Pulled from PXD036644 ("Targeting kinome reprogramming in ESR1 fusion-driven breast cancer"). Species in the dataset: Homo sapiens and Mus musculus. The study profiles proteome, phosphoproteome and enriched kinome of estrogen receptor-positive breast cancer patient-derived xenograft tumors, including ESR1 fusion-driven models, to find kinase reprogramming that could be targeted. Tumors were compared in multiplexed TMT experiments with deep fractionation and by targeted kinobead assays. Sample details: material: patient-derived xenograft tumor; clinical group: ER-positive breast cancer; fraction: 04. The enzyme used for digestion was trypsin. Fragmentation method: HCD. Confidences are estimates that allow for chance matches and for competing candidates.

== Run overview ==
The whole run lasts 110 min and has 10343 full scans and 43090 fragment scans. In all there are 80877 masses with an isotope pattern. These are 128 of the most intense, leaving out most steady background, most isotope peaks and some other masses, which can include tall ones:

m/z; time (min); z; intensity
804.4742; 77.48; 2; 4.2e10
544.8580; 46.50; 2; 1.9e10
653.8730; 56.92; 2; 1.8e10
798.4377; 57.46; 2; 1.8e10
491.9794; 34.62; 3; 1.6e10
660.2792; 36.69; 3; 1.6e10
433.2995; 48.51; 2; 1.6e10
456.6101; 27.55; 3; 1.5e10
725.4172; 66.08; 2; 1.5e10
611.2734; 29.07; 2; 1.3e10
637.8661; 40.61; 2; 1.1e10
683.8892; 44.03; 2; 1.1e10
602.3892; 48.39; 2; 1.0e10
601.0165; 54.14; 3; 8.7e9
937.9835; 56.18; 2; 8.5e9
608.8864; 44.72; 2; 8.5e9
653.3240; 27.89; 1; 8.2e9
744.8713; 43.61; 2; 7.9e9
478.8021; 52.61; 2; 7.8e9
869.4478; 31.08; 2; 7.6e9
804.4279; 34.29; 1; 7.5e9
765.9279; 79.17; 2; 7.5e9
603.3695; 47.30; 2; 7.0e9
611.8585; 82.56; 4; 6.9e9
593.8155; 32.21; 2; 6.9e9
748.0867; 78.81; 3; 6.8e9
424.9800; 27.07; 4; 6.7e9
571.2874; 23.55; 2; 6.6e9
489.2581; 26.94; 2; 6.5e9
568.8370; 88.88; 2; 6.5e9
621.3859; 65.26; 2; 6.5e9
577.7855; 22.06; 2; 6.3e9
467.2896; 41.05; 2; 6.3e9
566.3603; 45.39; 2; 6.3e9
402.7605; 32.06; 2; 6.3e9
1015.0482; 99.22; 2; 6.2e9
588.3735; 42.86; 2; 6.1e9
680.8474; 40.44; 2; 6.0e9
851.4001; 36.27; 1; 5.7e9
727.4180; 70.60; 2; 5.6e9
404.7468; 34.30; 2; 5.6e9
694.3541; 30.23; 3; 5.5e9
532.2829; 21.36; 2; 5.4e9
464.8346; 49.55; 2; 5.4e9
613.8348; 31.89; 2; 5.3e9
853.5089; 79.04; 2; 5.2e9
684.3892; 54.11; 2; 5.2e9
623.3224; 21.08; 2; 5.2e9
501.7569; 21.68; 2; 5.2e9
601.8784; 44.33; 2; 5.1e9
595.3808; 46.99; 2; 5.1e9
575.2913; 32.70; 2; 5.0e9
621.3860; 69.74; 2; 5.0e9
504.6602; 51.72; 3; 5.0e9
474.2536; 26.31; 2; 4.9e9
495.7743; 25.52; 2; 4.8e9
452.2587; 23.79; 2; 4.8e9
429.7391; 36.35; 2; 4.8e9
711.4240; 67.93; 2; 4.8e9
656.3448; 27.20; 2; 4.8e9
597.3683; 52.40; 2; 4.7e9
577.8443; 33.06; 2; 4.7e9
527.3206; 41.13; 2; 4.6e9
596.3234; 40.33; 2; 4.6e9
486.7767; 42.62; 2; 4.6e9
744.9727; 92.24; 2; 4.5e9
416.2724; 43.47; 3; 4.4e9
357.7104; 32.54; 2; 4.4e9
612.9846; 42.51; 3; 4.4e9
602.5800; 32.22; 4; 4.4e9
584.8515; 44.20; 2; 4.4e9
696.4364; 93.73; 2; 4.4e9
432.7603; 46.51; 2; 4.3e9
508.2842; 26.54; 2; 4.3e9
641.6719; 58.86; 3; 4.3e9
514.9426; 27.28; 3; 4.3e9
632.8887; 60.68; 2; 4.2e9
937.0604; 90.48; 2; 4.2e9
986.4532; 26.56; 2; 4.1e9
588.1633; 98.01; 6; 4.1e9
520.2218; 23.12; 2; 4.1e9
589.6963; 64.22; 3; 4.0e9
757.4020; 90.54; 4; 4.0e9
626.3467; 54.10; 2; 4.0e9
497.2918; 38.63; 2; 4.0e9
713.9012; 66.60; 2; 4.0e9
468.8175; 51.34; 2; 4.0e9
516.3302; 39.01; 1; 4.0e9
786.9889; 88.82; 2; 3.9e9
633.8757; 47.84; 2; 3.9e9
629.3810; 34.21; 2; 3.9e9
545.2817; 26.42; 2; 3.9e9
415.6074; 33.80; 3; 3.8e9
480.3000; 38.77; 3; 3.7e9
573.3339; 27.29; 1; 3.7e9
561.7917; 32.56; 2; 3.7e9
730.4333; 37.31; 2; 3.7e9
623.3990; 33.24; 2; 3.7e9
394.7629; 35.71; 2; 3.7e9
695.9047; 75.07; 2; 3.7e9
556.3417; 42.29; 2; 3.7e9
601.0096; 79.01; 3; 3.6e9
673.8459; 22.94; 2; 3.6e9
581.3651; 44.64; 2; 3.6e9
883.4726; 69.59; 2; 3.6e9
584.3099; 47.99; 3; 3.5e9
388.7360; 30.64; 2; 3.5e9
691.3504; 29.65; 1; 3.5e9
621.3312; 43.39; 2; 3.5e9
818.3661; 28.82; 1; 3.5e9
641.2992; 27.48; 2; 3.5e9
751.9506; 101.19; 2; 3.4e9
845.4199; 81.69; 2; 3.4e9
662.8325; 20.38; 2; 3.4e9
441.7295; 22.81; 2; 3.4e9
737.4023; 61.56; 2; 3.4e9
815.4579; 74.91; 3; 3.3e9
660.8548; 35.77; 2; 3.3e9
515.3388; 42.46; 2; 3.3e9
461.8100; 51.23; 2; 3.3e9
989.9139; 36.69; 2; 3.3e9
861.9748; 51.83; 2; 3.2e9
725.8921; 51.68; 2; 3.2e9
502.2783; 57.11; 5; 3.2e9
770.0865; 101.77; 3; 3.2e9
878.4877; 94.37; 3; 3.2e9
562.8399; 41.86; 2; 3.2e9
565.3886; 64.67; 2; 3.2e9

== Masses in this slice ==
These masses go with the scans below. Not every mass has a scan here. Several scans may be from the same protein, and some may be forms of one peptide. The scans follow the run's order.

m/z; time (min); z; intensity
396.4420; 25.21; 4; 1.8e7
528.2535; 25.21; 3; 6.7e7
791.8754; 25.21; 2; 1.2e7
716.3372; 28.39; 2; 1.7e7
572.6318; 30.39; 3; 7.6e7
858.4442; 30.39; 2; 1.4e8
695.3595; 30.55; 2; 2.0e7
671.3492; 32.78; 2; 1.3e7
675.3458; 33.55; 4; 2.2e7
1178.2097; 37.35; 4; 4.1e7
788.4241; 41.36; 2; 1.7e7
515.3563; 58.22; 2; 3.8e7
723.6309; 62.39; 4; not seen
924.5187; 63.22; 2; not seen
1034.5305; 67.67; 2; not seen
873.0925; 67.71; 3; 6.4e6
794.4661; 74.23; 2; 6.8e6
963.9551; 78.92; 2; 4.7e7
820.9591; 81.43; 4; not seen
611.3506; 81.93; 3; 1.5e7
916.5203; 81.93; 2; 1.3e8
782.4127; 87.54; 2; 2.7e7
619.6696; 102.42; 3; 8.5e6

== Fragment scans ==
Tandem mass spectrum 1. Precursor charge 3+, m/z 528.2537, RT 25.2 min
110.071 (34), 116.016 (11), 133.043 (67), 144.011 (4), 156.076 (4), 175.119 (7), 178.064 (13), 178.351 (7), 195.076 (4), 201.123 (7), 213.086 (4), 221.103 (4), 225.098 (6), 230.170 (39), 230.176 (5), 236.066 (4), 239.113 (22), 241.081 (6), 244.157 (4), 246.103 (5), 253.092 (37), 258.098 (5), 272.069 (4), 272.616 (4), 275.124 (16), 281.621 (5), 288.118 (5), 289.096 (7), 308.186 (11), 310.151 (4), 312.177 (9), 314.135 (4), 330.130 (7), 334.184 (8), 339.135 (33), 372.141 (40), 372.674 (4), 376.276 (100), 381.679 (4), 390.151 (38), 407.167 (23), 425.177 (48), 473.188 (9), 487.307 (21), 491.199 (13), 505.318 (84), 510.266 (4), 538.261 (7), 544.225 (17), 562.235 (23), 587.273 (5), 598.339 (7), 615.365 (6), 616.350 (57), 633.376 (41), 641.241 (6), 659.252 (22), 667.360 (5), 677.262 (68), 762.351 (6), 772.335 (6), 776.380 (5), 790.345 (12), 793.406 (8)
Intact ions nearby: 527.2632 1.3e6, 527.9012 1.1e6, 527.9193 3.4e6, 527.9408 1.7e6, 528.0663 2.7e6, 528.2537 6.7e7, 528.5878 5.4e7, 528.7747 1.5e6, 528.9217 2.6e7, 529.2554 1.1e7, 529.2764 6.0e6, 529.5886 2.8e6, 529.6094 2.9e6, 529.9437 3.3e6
What each peak is:
m/z 376.28: y1
m/z 505.32: y2
m/z 633.38: y3
m/z 793.41: y4
m/z 253.09: b2
m/z 390.15: b3
m/z 491.20: b4
m/z 246.10: b4^2
m/z 562.24: b5
m/z 281.62: b5^2
m/z 677.26: b6
m/z 339.14: b6^2
m/z 790.35: b7
m/z 487.31: y2-H2O
m/z 244.16: y2-H2O^2
m/z 615.37: y3-H2O
m/z 616.35: y3-NH3
m/z 308.19: y3-H2O^2
m/z 776.38: y4-NH3
m/z 372.14: b3-H2O
m/z 473.19: b4-H2O
m/z 544.23: b5-H2O
m/z 272.62: b5-H2O^2
m/z 659.25: b6-H2O
m/z 330.13: b6-H2O^2
m/z 772.34: b7-H2O
m/z 225.10: a2
m/z 762.35: a7
m/z 221.10: int HT-H2O
m/z 239.11: int HT
m/z 275.12: int HH
m/z 288.12: int TAD
m/z 289.10: int C(+57.02)Q
m/z 310.15: int HTA
m/z 425.18: int HTAD
m/z 110.07: imm(H)
m/z 133.04: imm(C(cam))
m/z 230.17: whole tag
Possible identities:
- DHHTADLC(+57.02)QEK(+229.16) (confidence 99%)

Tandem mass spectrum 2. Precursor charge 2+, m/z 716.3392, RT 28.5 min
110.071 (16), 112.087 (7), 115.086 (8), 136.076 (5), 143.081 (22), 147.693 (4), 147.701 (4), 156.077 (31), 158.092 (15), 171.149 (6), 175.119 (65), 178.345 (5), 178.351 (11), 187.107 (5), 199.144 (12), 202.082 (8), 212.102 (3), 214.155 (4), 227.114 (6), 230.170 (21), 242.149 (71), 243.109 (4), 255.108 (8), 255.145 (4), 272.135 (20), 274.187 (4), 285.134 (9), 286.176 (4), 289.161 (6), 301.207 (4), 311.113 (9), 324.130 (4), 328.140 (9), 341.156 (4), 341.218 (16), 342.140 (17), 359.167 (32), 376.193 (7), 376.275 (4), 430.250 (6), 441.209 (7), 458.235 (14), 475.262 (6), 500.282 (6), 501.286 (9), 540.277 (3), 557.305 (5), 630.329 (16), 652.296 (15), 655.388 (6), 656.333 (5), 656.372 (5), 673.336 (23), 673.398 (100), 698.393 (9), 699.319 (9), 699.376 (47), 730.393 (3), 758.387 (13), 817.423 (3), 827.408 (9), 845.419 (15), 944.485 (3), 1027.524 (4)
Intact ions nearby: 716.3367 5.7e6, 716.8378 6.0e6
What each peak is:
m/z 156.08: y1
m/z 227.11: y2
m/z 301.21: b1
m/z 430.25: b2
m/z 501.29: b3
m/z 630.33: b4
m/z 758.39: b5
m/z 845.42: b6
m/z 944.49: b7
m/z 827.41: b6-H2O
m/z 1027.52: b8-H2O
m/z 730.39: a5
m/z 817.42: a6
m/z 110.07: imm(H)
m/z 230.17: whole tag
Possible identities:
- (+229.16)-AEAEQSVTC(+57.02)AH (confidence 99%)

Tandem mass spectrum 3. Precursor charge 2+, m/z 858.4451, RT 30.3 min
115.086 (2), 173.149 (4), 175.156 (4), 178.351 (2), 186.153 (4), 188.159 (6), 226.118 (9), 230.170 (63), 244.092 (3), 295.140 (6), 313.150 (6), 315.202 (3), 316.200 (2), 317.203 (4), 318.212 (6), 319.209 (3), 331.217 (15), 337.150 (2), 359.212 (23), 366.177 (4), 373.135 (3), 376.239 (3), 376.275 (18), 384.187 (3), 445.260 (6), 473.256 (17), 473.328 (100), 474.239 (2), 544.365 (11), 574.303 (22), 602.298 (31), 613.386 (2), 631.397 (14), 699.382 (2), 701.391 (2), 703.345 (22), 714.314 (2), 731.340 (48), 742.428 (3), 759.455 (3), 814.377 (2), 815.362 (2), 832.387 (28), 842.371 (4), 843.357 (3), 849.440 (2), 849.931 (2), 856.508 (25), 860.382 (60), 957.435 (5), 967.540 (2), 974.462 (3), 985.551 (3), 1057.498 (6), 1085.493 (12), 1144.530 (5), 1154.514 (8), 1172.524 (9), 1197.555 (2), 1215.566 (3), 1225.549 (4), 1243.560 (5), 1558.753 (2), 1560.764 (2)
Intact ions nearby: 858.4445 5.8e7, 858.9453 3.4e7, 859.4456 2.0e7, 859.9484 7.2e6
What each peak is:
m/z 376.28: y1
m/z 473.33: y2
m/z 544.37: y3
m/z 631.40: y4
m/z 759.46: y5
m/z 856.51: y6
m/z 985.55: y7
m/z 359.21: b1
m/z 473.26: b2
m/z 602.30: b3
m/z 731.34: b4
m/z 860.38: b5
m/z 957.44: b6
m/z 1085.49: b7
m/z 1172.52: b8
m/z 1243.56: b9
m/z 613.39: y4-H2O
m/z 742.43: y5-NH3
m/z 967.54: y7-H2O
m/z 714.31: b4-NH3
m/z 842.37: b5-H2O
m/z 843.36: b5-NH3
m/z 1154.51: b8-H2O
m/z 1225.55: b9-H2O
m/z 331.22: a1
m/z 445.26: a2
m/z 574.30: a3
m/z 703.35: a4
m/z 832.39: a5
m/z 1057.50: a7
m/z 1144.53: a8
m/z 1215.57: a9
m/z 849.44: p-H2O^2
m/z 849.93: p-NH3^2
m/z 226.12: int PQ
m/z 244.09: int NE
m/z 295.14: int PQS-H2O
m/z 313.15: int PQS
m/z 373.14: int NEE
m/z 384.19: int PQSA
m/z 230.17: whole tag
Possible identities:
- (+229.16)-ENEEEPQSAPK(+229.16) (confidence 99%)

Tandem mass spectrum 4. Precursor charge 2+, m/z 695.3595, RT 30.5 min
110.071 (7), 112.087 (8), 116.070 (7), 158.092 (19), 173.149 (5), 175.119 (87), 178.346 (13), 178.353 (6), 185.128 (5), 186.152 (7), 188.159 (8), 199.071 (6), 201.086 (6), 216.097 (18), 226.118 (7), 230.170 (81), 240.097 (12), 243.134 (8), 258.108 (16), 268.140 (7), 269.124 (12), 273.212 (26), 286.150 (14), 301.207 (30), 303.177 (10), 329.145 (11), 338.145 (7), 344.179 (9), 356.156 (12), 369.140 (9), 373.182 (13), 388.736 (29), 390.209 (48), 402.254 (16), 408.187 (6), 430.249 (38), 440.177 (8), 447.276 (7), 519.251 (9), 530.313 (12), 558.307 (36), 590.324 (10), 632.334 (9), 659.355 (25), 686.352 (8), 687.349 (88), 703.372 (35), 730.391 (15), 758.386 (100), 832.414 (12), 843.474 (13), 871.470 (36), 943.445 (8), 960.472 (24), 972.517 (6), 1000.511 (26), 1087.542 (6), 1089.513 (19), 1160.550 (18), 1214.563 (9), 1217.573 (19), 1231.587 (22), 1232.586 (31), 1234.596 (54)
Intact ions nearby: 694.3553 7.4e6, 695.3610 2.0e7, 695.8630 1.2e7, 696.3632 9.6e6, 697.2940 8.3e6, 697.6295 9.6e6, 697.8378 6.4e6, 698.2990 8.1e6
What each peak is:
m/z 175.12: y1
m/z 303.18: y2
m/z 390.21: y3
m/z 519.25: y4
m/z 632.33: y5
m/z 703.37: y6
m/z 832.41: y7
m/z 960.47: y8
m/z 1089.51: y9
m/z 301.21: b1
m/z 430.25: b2
m/z 558.31: b3
m/z 687.35: b4
m/z 758.39: b5
m/z 871.47: b6
m/z 1000.51: b7
m/z 1087.54: b8
m/z 158.09: y1-NH3
m/z 286.15: y2-NH3
m/z 373.18: y3-NH3
m/z 943.45: y8-NH3
m/z 273.21: a1
m/z 402.25: a2
m/z 530.31: a3
m/z 659.36: a4
m/z 730.39: a5
m/z 843.47: a6
m/z 972.52: a7
m/z 686.35: p-H2O^2
m/z 185.13: int AL
m/z 201.09: int EA
m/z 216.10: int SQ
m/z 240.10: int EQ-H2O
m/z 243.13: int LE
m/z 258.11: int EQ
m/z 329.15: int QEA
m/z 112.09: imm(R-NH3)
m/z 230.17: whole tag
Possible identities:
- (+229.16)-AEQEALESQR (confidence 99%)

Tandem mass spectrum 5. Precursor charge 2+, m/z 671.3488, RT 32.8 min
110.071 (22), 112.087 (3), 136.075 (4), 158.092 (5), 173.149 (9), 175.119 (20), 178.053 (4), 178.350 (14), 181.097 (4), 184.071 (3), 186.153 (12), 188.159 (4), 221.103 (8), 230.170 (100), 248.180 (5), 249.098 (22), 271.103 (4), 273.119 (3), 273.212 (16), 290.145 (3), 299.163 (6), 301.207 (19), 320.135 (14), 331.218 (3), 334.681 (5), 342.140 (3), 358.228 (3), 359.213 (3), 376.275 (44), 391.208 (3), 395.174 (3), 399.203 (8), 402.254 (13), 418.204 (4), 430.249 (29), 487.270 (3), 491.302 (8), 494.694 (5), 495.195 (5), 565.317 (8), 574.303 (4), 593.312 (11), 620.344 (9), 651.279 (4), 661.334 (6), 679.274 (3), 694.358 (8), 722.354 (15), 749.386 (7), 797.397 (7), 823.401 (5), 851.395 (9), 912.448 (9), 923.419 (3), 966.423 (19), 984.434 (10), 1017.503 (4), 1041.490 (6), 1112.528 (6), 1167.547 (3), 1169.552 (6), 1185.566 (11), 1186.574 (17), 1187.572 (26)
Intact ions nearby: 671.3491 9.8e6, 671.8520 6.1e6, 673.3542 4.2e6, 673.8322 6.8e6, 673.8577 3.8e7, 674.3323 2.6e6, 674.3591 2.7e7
What each peak is:
m/z 376.28: y1
m/z 491.30: y2
m/z 620.34: y3
m/z 749.39: y4
m/z 912.45: y5
m/z 1041.49: y6
m/z 301.21: b1
m/z 430.25: b2
m/z 593.31: b3
m/z 722.35: b4
m/z 851.40: b5
m/z 966.42: b6
m/z 273.21: a1
m/z 402.25: a2
m/z 565.32: a3
m/z 694.36: a4
m/z 823.40: a5
m/z 136.08: imm(Y)
m/z 230.17: whole tag
Possible identities:
- (+229.16)-AEYEEDK(+229.16) (confidence 99%)

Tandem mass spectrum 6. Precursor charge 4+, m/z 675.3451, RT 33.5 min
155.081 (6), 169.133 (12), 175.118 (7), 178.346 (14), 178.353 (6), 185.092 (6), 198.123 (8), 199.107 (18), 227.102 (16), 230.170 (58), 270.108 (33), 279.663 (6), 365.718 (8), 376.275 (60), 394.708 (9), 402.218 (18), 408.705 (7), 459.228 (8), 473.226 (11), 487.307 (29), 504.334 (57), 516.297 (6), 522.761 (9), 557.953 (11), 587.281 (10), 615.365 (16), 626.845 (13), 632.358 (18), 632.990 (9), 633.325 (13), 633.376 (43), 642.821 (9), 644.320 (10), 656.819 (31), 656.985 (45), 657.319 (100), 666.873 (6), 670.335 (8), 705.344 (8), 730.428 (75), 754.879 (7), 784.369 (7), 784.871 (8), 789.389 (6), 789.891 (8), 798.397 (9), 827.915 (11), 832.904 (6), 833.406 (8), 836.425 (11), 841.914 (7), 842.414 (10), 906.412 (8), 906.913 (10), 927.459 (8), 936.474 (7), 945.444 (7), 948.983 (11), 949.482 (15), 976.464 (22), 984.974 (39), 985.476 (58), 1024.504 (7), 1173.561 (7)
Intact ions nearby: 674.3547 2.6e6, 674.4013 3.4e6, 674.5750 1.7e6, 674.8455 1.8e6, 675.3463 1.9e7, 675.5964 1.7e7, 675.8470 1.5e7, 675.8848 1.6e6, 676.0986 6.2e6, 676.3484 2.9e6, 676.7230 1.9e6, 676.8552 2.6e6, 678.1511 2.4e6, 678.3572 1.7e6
What each peak is:
m/z 376.28: y1
m/z 504.33: y2
m/z 633.38: y3
m/z 730.43: y4
m/z 365.72: y4^2
m/z 402.22: b2
m/z 279.66: b3^2
m/z 408.71: b5^2
m/z 945.44: b6
m/z 473.23: b6^2
m/z 522.76: b7^2
m/z 1173.56: b8
m/z 587.28: b8^2
m/z 927.46: b15^2
m/z 984.97: b16^2
m/z 656.99: b16^3
m/z 487.31: y2-NH3
m/z 615.37: y3-H2O
m/z 670.34: b4-NH3
m/z 798.40: b5-H2O
m/z 656.82: b9-NH3^2
m/z 705.34: b10-NH3^2
m/z 754.88: b11-NH3^2
m/z 841.91: b13-NH3^2
m/z 976.46: b16-NH3^2
m/z 1024.50: b17-H2O^2
m/z 155.08: int PG
m/z 185.09: int SP
m/z 199.11: int PE-CO
m/z 227.10: int PE
m/z 270.11: int PGD
m/z 230.17: whole tag
m/z 657.32: b16^3 iso1
m/z 842.41: b13-NH3^2 iso1
m/z 985.48: b16^2 iso1
Possible identities:
- (+229.16)-GDREEEVERPVSSPGDPEQK(+229.16) (confidence 99%)

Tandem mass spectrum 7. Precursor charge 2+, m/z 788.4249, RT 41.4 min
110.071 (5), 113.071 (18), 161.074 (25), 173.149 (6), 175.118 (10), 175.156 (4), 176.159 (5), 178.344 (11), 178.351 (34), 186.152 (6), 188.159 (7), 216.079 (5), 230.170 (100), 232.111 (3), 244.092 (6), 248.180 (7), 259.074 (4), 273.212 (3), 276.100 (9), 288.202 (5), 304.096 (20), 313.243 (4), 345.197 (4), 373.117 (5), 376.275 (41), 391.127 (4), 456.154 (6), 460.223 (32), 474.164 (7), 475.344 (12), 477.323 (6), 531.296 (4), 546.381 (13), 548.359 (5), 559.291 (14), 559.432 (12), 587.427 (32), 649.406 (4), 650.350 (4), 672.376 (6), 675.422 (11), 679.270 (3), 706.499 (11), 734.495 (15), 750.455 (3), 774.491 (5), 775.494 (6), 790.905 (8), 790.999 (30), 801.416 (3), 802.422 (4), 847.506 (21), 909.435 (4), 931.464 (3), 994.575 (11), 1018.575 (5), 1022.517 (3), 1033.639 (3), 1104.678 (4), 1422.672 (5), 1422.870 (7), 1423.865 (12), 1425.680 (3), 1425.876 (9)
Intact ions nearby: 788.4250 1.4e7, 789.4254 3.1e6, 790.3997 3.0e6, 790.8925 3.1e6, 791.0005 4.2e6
What each peak is: none made
Possible identities: no reliable match

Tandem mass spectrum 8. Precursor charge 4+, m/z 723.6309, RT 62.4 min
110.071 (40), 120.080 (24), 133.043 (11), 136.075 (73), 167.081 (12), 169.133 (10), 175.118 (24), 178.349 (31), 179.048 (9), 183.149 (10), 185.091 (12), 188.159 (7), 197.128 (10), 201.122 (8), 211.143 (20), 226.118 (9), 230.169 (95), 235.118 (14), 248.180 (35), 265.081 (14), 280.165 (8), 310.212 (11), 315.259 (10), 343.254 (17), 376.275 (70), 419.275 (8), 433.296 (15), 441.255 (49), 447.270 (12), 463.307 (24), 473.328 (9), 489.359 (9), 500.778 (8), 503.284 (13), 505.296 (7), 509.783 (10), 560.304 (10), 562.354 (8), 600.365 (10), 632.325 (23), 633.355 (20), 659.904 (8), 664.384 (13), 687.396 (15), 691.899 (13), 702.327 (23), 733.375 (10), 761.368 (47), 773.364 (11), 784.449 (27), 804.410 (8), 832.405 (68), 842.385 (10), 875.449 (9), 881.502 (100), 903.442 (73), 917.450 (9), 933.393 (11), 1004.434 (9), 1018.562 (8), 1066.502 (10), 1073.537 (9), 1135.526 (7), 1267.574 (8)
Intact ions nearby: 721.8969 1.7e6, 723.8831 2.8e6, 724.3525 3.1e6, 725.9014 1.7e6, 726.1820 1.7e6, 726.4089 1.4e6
What each peak is:
m/z 376.28: y1
m/z 463.31: y2
m/z 600.37: y3
m/z 687.40: y4
m/z 784.45: y5
m/z 881.50: y6
m/z 441.26: y6^2
m/z 1018.56: y7
m/z 509.78: y7^2
m/z 664.38: y10^2
m/z 343.25: b1
m/z 503.28: b2
m/z 632.33: b3
m/z 761.37: b4
m/z 832.41: b5
m/z 903.44: b6
m/z 1066.50: b7
m/z 1267.57: b9
m/z 500.78: y7-H2O^2
m/z 1135.53: b8-H2O
m/z 315.26: a1
m/z 733.38: a4
m/z 804.41: a5
m/z 875.45: a6
m/z 167.08: int PS-H2O
m/z 183.15: int LP-CO
m/z 185.09: int PS
m/z 201.12: int SL
m/z 211.14: int LP
m/z 235.12: int HP
m/z 310.21: int PLV
m/z 447.27: int PLVH
m/z 110.07: imm(H)
m/z 133.04: imm(C(cam))
m/z 136.08: imm(Y)
m/z 230.17: whole tag
Possible identities:
- (+229.16)-IC(+57.02)EEAAYSNPSLPLVHPPSHSK(+229.16) (confidence 99%)

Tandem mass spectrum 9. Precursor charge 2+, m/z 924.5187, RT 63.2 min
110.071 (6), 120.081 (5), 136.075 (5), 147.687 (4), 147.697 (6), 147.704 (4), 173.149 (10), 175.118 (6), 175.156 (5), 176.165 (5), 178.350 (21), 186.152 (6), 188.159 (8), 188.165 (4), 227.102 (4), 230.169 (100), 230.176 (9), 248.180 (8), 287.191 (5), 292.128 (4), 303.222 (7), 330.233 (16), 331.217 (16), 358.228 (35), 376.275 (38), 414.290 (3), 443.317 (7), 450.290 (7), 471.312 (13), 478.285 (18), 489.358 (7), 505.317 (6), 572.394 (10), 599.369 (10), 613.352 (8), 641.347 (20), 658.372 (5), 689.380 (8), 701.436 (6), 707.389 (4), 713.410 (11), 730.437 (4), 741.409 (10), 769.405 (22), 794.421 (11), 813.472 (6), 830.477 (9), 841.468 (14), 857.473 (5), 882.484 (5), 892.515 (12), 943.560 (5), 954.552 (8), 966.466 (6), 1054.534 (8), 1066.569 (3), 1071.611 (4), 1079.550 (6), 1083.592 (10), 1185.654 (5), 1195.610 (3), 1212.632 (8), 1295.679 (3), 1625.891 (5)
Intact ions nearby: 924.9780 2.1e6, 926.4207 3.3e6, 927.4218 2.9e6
What each peak is:
m/z 376.28: y1
m/z 489.36: y2
m/z 358.23: b1
m/z 471.31: b2
m/z 599.37: b3
m/z 713.41: b4
m/z 841.47: b5
m/z 954.55: b6
m/z 1083.59: b7
m/z 1212.63: b8
m/z 572.39: y3-CH4SO
m/z 701.44: y4-CH4SO
m/z 830.48: y5-CH4SO
m/z 943.56: y6-CH4SO
m/z 1066.57: b7-NH3
m/z 1195.61: b8-NH3
m/z 1295.68: b9-CH4SO
m/z 330.23: a1
m/z 443.32: a2
m/z 813.47: a5
m/z 892.52: p-CH4SO^2
m/z 230.17: whole tag
Possible identities:
- (+229.16)-QIQNQLEEM(+15.99)LK(+229.16) (confidence 99%)

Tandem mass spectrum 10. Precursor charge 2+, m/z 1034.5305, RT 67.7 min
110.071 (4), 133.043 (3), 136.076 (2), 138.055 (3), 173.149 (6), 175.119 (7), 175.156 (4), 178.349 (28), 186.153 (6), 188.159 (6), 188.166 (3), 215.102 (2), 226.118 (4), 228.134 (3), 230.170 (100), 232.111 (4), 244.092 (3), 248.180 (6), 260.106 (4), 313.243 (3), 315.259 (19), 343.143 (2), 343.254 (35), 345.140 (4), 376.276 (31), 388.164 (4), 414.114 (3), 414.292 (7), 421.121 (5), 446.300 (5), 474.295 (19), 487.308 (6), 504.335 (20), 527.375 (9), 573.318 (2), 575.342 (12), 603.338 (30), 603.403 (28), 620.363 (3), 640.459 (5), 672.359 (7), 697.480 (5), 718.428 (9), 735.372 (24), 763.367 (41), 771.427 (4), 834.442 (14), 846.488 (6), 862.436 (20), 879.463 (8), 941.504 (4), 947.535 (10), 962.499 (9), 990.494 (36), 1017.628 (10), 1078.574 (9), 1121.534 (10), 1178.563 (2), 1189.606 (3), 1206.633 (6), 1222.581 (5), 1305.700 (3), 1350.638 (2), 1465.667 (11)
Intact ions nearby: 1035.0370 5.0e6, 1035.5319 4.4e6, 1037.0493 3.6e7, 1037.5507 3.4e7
What each peak is:
m/z 376.28: y1
m/z 504.34: y2
m/z 603.40: y3
m/z 718.43: y4
m/z 846.49: y5
m/z 947.54: y6
m/z 1078.57: y7
m/z 1206.63: y8
m/z 1305.70: y9
m/z 343.25: b1
m/z 474.30: b2
m/z 603.34: b3
m/z 763.37: b4
m/z 862.44: b5
m/z 990.49: b6
m/z 1121.53: b7
m/z 1222.58: b8
m/z 1350.64: b9
m/z 1465.67: b10
m/z 487.31: y2-NH3
m/z 1189.61: y8-NH3
m/z 315.26: a1
m/z 446.30: a2
m/z 575.34: a3
m/z 735.37: a4
m/z 834.44: a5
m/z 962.50: a6
m/z 215.10: int DV
m/z 228.13: int VQ
m/z 232.11: int C(+57.02)V-CO
m/z 244.09: int QD
m/z 260.11: int C(+57.02)V
m/z 345.14: int TQD
m/z 388.16: int C(+57.02)VQ
m/z 421.12: int MEC(+57.02)
m/z 133.04: imm(C(cam))
m/z 230.17: whole tag
Possible identities:
- (+229.16)-LMEC(+57.02)VQMTQDVQK(+229.16) (confidence 99%)

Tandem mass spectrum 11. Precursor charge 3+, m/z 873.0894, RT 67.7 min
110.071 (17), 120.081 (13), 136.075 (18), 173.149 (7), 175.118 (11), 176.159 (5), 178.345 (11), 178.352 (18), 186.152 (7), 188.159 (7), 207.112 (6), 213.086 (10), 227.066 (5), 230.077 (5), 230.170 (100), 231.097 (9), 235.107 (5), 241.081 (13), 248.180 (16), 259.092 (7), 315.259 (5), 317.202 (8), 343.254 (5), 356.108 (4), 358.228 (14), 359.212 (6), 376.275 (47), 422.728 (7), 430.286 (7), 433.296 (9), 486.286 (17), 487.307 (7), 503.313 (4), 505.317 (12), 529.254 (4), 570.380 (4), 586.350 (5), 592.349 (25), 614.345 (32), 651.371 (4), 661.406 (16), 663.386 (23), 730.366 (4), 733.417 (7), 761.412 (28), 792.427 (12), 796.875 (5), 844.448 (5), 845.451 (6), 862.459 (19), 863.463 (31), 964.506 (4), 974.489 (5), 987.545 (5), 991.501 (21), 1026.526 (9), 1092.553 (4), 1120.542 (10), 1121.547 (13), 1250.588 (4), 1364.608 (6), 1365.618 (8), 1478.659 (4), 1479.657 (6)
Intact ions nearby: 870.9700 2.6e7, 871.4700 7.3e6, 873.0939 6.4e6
What each peak is:
m/z 376.28: y1
m/z 505.32: y2
m/z 592.35: y3
m/z 663.39: y4
m/z 792.43: y5
m/z 863.46: y6
m/z 1026.53: y7
m/z 358.23: b1
m/z 486.29: b2
m/z 614.35: b3
m/z 761.41: b4
m/z 862.46: b5
m/z 991.50: b6
m/z 1120.54: b7
m/z 1364.61: b9
m/z 1478.66: b10
m/z 487.31: y2-H2O
m/z 844.45: b5-H2O
m/z 586.35: a3
m/z 733.42: a4
m/z 1092.55: a7
m/z 207.11: int YA-CO
m/z 213.09: int TE-H2O
m/z 230.08: int DN
m/z 231.10: int TE
m/z 235.11: int YA
m/z 241.08: int EE-H2O
m/z 259.09: int EE
m/z 120.08: imm(F)
m/z 136.08: imm(Y)
m/z 230.17: whole tag
m/z 1121.55: b7 iso1
m/z 1365.62: b9 iso1
m/z 1479.66: b10 iso1
Possible identities:
- (+229.16)-QQQFTEEEDNLYAEASEK(+229.16) (confidence 99%)

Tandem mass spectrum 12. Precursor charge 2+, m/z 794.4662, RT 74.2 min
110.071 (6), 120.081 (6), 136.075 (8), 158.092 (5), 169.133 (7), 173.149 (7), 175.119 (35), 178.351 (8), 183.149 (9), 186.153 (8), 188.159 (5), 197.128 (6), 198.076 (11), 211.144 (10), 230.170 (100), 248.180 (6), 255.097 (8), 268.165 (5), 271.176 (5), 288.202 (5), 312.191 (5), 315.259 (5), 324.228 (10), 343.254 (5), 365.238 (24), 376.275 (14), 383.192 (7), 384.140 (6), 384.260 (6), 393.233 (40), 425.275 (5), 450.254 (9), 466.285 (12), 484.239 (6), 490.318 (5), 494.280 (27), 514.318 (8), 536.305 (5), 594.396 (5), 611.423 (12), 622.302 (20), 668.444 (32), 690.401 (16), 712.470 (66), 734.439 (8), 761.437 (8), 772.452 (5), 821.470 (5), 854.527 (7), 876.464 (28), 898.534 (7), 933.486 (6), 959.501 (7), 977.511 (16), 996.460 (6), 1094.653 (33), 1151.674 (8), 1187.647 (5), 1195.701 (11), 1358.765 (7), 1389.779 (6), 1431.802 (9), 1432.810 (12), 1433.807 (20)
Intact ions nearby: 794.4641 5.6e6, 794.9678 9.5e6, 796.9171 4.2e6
What each peak is:
m/z 175.12: y1
m/z 288.20: y2
m/z 611.42: y5
m/z 712.47: y6
m/z 898.53: y8
m/z 1094.65: y10
m/z 1195.70: y11
m/z 393.23: b1
m/z 494.28: b2
m/z 690.40: b4
m/z 761.44: b5
m/z 876.46: b6
m/z 977.51: b7
m/z 1187.65: b9
m/z 158.09: y1-NH3
m/z 271.18: y2-NH3
m/z 384.26: y3-NH3
m/z 594.40: y5-NH3
m/z 959.50: b7-H2O
m/z 365.24: a1
m/z 466.29: a2
m/z 169.13: int PV-CO
m/z 183.15: int PI-CO
m/z 197.13: int PV
m/z 211.14: int PI
m/z 268.17: int PVA
m/z 312.19: int TPI
m/z 324.23: int PIL
m/z 383.19: int PVAD
m/z 425.28: int TPIL
m/z 484.24: int PVADT
m/z 136.08: imm(Y)
m/z 230.17: whole tag
Possible identities:
- (+229.16)-YTPVADTPILIR (confidence 99%)

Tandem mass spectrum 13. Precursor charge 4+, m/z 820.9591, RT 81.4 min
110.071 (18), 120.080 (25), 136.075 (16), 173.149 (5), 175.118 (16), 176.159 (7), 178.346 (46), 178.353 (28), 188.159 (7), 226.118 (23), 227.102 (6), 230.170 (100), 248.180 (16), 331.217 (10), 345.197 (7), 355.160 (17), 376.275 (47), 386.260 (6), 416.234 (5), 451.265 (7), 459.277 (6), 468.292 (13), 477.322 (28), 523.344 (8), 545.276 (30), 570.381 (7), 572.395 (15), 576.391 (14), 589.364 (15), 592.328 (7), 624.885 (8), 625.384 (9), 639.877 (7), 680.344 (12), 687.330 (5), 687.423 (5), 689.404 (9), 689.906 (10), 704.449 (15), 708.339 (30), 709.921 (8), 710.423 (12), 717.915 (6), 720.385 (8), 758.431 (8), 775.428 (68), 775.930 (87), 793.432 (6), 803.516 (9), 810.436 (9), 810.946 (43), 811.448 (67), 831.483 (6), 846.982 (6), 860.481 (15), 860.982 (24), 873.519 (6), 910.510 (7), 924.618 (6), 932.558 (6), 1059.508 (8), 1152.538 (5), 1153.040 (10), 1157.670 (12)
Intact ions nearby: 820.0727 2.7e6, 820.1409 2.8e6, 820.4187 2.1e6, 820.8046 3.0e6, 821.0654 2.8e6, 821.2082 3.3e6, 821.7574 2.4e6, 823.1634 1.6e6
What each peak is:
m/z 376.28: y1
m/z 477.32: y2
m/z 576.39: y3
m/z 704.45: y4
m/z 803.52: y5
m/z 932.56: y6
m/z 1157.67: y8
m/z 589.36: b9^2
m/z 624.89: b10^2
m/z 689.40: b11^2
m/z 717.92: b12^2
m/z 775.43: b13^2
m/z 810.95: b14^2
m/z 860.48: b15^2
m/z 687.42: y4-NH3
m/z 355.16: int PQE
m/z 468.29: int LRPT
m/z 120.08: imm(F)
m/z 230.17: whole tag
m/z 625.38: b10^2 iso1
m/z 689.91: b11^2 iso1
m/z 775.93: b13^2 iso1
m/z 811.45: b14^2 iso1
m/z 860.98: b15^2 iso1
Possible identities:
- (+229.16)-ALRPTPQLAAEGDAVVFSAPQEVQVTK(+229.16) (confidence 99%)

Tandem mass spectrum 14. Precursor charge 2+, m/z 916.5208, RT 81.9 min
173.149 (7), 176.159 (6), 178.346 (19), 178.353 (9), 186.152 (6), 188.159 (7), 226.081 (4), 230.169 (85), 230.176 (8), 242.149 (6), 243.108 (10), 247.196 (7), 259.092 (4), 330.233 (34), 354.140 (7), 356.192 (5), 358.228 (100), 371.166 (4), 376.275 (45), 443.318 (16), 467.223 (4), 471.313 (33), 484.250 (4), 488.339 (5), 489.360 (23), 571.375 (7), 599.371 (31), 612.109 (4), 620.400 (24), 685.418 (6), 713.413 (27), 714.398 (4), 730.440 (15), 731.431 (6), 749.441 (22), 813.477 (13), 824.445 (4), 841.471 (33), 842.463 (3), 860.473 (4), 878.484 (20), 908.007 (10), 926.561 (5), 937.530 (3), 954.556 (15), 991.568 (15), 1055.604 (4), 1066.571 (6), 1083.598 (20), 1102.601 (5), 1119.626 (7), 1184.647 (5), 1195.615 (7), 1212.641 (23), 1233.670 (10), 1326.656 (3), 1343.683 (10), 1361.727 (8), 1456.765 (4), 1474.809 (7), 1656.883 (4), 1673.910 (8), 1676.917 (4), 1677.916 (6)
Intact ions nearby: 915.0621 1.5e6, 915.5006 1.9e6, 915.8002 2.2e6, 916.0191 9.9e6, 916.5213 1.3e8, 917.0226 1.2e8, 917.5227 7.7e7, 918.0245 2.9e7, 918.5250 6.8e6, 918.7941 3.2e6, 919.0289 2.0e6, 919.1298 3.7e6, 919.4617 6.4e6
Relative to scan 9, this peptide measures about 16.00 Da lighter. Recurring here: that scan's b3, b4, b5, b6, b7, b8, y1 and y2.
What each peak is:
m/z 376.28: y1
m/z 489.36: y2
m/z 620.40: y3
m/z 749.44: y4
m/z 878.48: y5
m/z 991.57: y6
m/z 1119.63: y7
m/z 1233.67: y8
m/z 1361.73: y9
m/z 1474.81: y10
m/z 358.23: b1
m/z 471.31: b2
m/z 599.37: b3
m/z 713.41: b4
m/z 841.47: b5
m/z 954.56: b6
m/z 1083.60: b7
m/z 1212.64: b8
m/z 1343.68: b9
m/z 1456.77: b10
m/z 731.43: y4-H2O
m/z 860.47: y5-H2O
m/z 1102.60: y7-NH3
m/z 824.45: b5-NH3
m/z 937.53: b6-NH3
m/z 1066.57: b7-NH3
m/z 1195.62: b8-NH3
m/z 1326.66: b9-NH3
m/z 330.23: a1
m/z 443.32: a2
m/z 571.38: a3
m/z 685.42: a4
m/z 813.48: a5
m/z 926.56: a6
m/z 1055.60: a7
m/z 1184.65: a8
m/z 908.01: p-NH3^2
m/z 242.15: int IQ
m/z 243.11: int QN
m/z 259.09: int EE
m/z 356.19: int IQN
m/z 371.17: int QNQ
m/z 484.25: int IQNQ
m/z 230.17: whole tag
Possible identities:
- (+229.16)-QIQNQLEEMLK(+229.16) (confidence 99%)

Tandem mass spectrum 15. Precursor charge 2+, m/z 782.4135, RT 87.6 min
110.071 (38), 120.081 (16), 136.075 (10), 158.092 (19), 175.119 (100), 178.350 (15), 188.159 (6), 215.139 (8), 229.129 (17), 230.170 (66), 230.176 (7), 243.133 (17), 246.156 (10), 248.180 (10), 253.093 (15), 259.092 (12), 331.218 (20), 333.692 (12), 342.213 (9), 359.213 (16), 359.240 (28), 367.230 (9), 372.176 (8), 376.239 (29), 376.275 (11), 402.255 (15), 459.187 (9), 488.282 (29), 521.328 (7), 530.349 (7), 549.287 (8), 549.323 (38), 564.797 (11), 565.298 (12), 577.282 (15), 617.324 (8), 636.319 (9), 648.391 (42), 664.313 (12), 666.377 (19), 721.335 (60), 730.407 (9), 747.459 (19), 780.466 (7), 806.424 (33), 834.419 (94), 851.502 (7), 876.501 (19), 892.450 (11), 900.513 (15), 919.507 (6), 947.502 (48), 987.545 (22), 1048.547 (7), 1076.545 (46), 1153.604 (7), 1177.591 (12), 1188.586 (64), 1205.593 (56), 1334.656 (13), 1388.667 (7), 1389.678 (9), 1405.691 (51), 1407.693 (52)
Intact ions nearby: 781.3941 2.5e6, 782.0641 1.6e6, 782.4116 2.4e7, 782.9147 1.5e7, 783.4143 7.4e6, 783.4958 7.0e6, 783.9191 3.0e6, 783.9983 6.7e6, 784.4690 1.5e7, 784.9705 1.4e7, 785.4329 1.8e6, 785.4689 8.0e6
What each peak is:
m/z 175.12: y1
m/z 246.16: y2
m/z 359.24: y3
m/z 488.28: y4
m/z 617.32: y5
m/z 730.41: y6
m/z 900.51: y8
m/z 987.55: y9
m/z 359.21: b1
m/z 577.28: b2
m/z 664.31: b3
m/z 721.34: b4
m/z 834.42: b5
m/z 947.50: b6
m/z 1076.55: b7
m/z 1205.59: b8
m/z 158.09: y1-NH3
m/z 229.13: y2-NH3
m/z 342.21: y3-NH3
m/z 1188.59: y10-NH3
m/z 331.22: a1
m/z 549.29: a2
m/z 636.32: a3
m/z 806.42: a5
m/z 919.51: a6
m/z 1048.55: a7
m/z 1177.59: a8
m/z 215.14: int LE-CO
m/z 243.13: int LE
m/z 259.09: int EE
m/z 372.18: int LEE
m/z 230.17: whole tag
Possible identities:
- (+229.16)-EW(+31.99)SGLLEELAR (confidence 90%)

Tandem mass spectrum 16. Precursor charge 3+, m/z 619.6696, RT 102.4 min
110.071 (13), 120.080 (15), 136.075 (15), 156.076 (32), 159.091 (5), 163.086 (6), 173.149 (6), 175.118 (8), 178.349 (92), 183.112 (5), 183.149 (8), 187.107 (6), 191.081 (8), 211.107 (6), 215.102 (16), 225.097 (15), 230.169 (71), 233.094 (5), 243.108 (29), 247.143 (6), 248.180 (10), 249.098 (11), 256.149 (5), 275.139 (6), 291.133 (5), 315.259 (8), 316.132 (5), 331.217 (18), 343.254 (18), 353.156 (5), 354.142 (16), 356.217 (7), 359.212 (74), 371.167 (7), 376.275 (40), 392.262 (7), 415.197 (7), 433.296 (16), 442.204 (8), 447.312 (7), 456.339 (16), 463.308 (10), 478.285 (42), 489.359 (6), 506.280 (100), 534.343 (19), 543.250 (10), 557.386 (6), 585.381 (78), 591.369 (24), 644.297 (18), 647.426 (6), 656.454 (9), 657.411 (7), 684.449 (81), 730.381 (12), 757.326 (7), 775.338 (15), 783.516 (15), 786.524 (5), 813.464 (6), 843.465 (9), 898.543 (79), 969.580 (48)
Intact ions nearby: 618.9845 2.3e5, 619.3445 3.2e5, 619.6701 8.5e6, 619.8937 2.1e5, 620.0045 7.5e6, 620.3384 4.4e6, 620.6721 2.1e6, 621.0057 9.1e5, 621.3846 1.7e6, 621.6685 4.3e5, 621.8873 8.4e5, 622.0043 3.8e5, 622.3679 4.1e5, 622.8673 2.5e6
What each peak is:
m/z 156.08: y1
m/z 243.11: y2
m/z 371.17: y3
m/z 442.20: y4
m/z 543.25: y5
m/z 644.30: y6
m/z 775.34: y7
m/z 343.25: b1
m/z 456.34: b2
m/z 585.38: b3
m/z 684.45: b4
m/z 783.52: b5
m/z 898.54: b6
m/z 969.58: b7
m/z 225.10: y2-H2O
m/z 353.16: y3-H2O
m/z 354.14: y3-NH3
m/z 757.33: y7-H2O
m/z 315.26: a1
m/z 557.39: a3
m/z 656.45: a4
m/z 187.11: int VD-CO
m/z 215.10: int VD
m/z 233.09: int MT
m/z 110.07: imm(H)
m/z 230.17: whole tag
Possible identities:
- (+229.16)-IIEVVDAIMTTAQSH (confidence 99%)

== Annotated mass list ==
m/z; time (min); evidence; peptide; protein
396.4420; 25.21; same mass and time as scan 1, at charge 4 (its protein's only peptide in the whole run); DHHTADLC(+57.02)QEK(+229.16); Tgm2 (rests on one peptide)
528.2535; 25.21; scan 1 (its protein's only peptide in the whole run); DHHTADLC(+57.02)QEK(+229.16); Tgm2 (rests on one peptide)
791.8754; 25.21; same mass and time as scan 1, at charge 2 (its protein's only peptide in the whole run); DHHTADLC(+57.02)QEK(+229.16); Tgm2 (rests on one peptide)
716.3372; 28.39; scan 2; (+229.16)-AEAEQSVTC(+57.02)AH; ZZEF1
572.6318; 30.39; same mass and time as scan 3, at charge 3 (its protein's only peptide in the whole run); (+229.16)-ENEEEPQSAPK(+229.16); TCEAL1 (rests on one peptide)
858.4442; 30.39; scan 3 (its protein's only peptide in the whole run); (+229.16)-ENEEEPQSAPK(+229.16); TCEAL1 (rests on one peptide)
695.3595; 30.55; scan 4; (+229.16)-AEQEALESQR; CEP350
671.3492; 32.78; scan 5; (+229.16)-AEYEEDK(+229.16); Neb
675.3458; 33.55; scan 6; (+229.16)-GDREEEVERPVSSPGDPEQK(+229.16); ZZEF1
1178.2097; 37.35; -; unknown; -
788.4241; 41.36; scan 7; unknown; -
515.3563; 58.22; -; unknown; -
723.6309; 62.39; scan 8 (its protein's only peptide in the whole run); (+229.16)-IC(+57.02)EEAAYSNPSLPLVHPPSHSK(+229.16); TSC2 (rests on one peptide)
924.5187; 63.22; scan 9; (+229.16)-QIQNQLEEM(+15.99)LK(+229.16); BAIAP2
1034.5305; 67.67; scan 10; (+229.16)-LMEC(+57.02)VQMTQDVQK(+229.16); PFKP
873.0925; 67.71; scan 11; (+229.16)-QQQFTEEEDNLYAEASEK(+229.16); CEP350
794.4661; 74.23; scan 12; (+229.16)-YTPVADTPILIR; Neb
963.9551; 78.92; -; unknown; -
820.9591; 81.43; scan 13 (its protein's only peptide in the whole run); (+229.16)-ALRPTPQLAAEGDAVVFSAPQEVQVTK(+229.16); TULP4 (rests on one peptide)
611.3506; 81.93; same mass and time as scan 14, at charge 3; (+229.16)-QIQNQLEEMLK(+229.16); BAIAP2
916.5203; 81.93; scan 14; (+229.16)-QIQNQLEEMLK(+229.16); BAIAP2
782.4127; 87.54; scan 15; (+229.16)-EW(+31.99)SGLLEELAR; PFKP
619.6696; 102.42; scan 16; (+229.16)-IIEVVDAIMTTAQSH; PFKP

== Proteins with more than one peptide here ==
- Scans 2 and 6: 2 peptides of Zinc finger ZZ-type and EF-hand domain-containing protein 1 (ZZEF1, O43149, Homo sapiens). These scans cover residues 708-718 and 2432-2451 of its 2961 residues.
- Scans 4 and 11: 2 peptides of Centrosome-associated protein 350 (CEP350, Q5VT06, Homo sapiens). These scans cover residues 1387-1396 and 2697-2714 of its 3117 residues.
- Scans 5 and 12: 2 peptides of Nebulin (Neb, A0A571BF58, Mus musculus). These scans cover residues 702-708 and 5966-5977 of its 7523 residues.
- Scans 10, 15 and 16: 3 peptides of ATP-dependent 6-phosphofructokinase, platelet type (PFKP, Q01813, Homo sapiens). These scans cover residues 140-150, 194-208 and 357-369 of its 784 residues.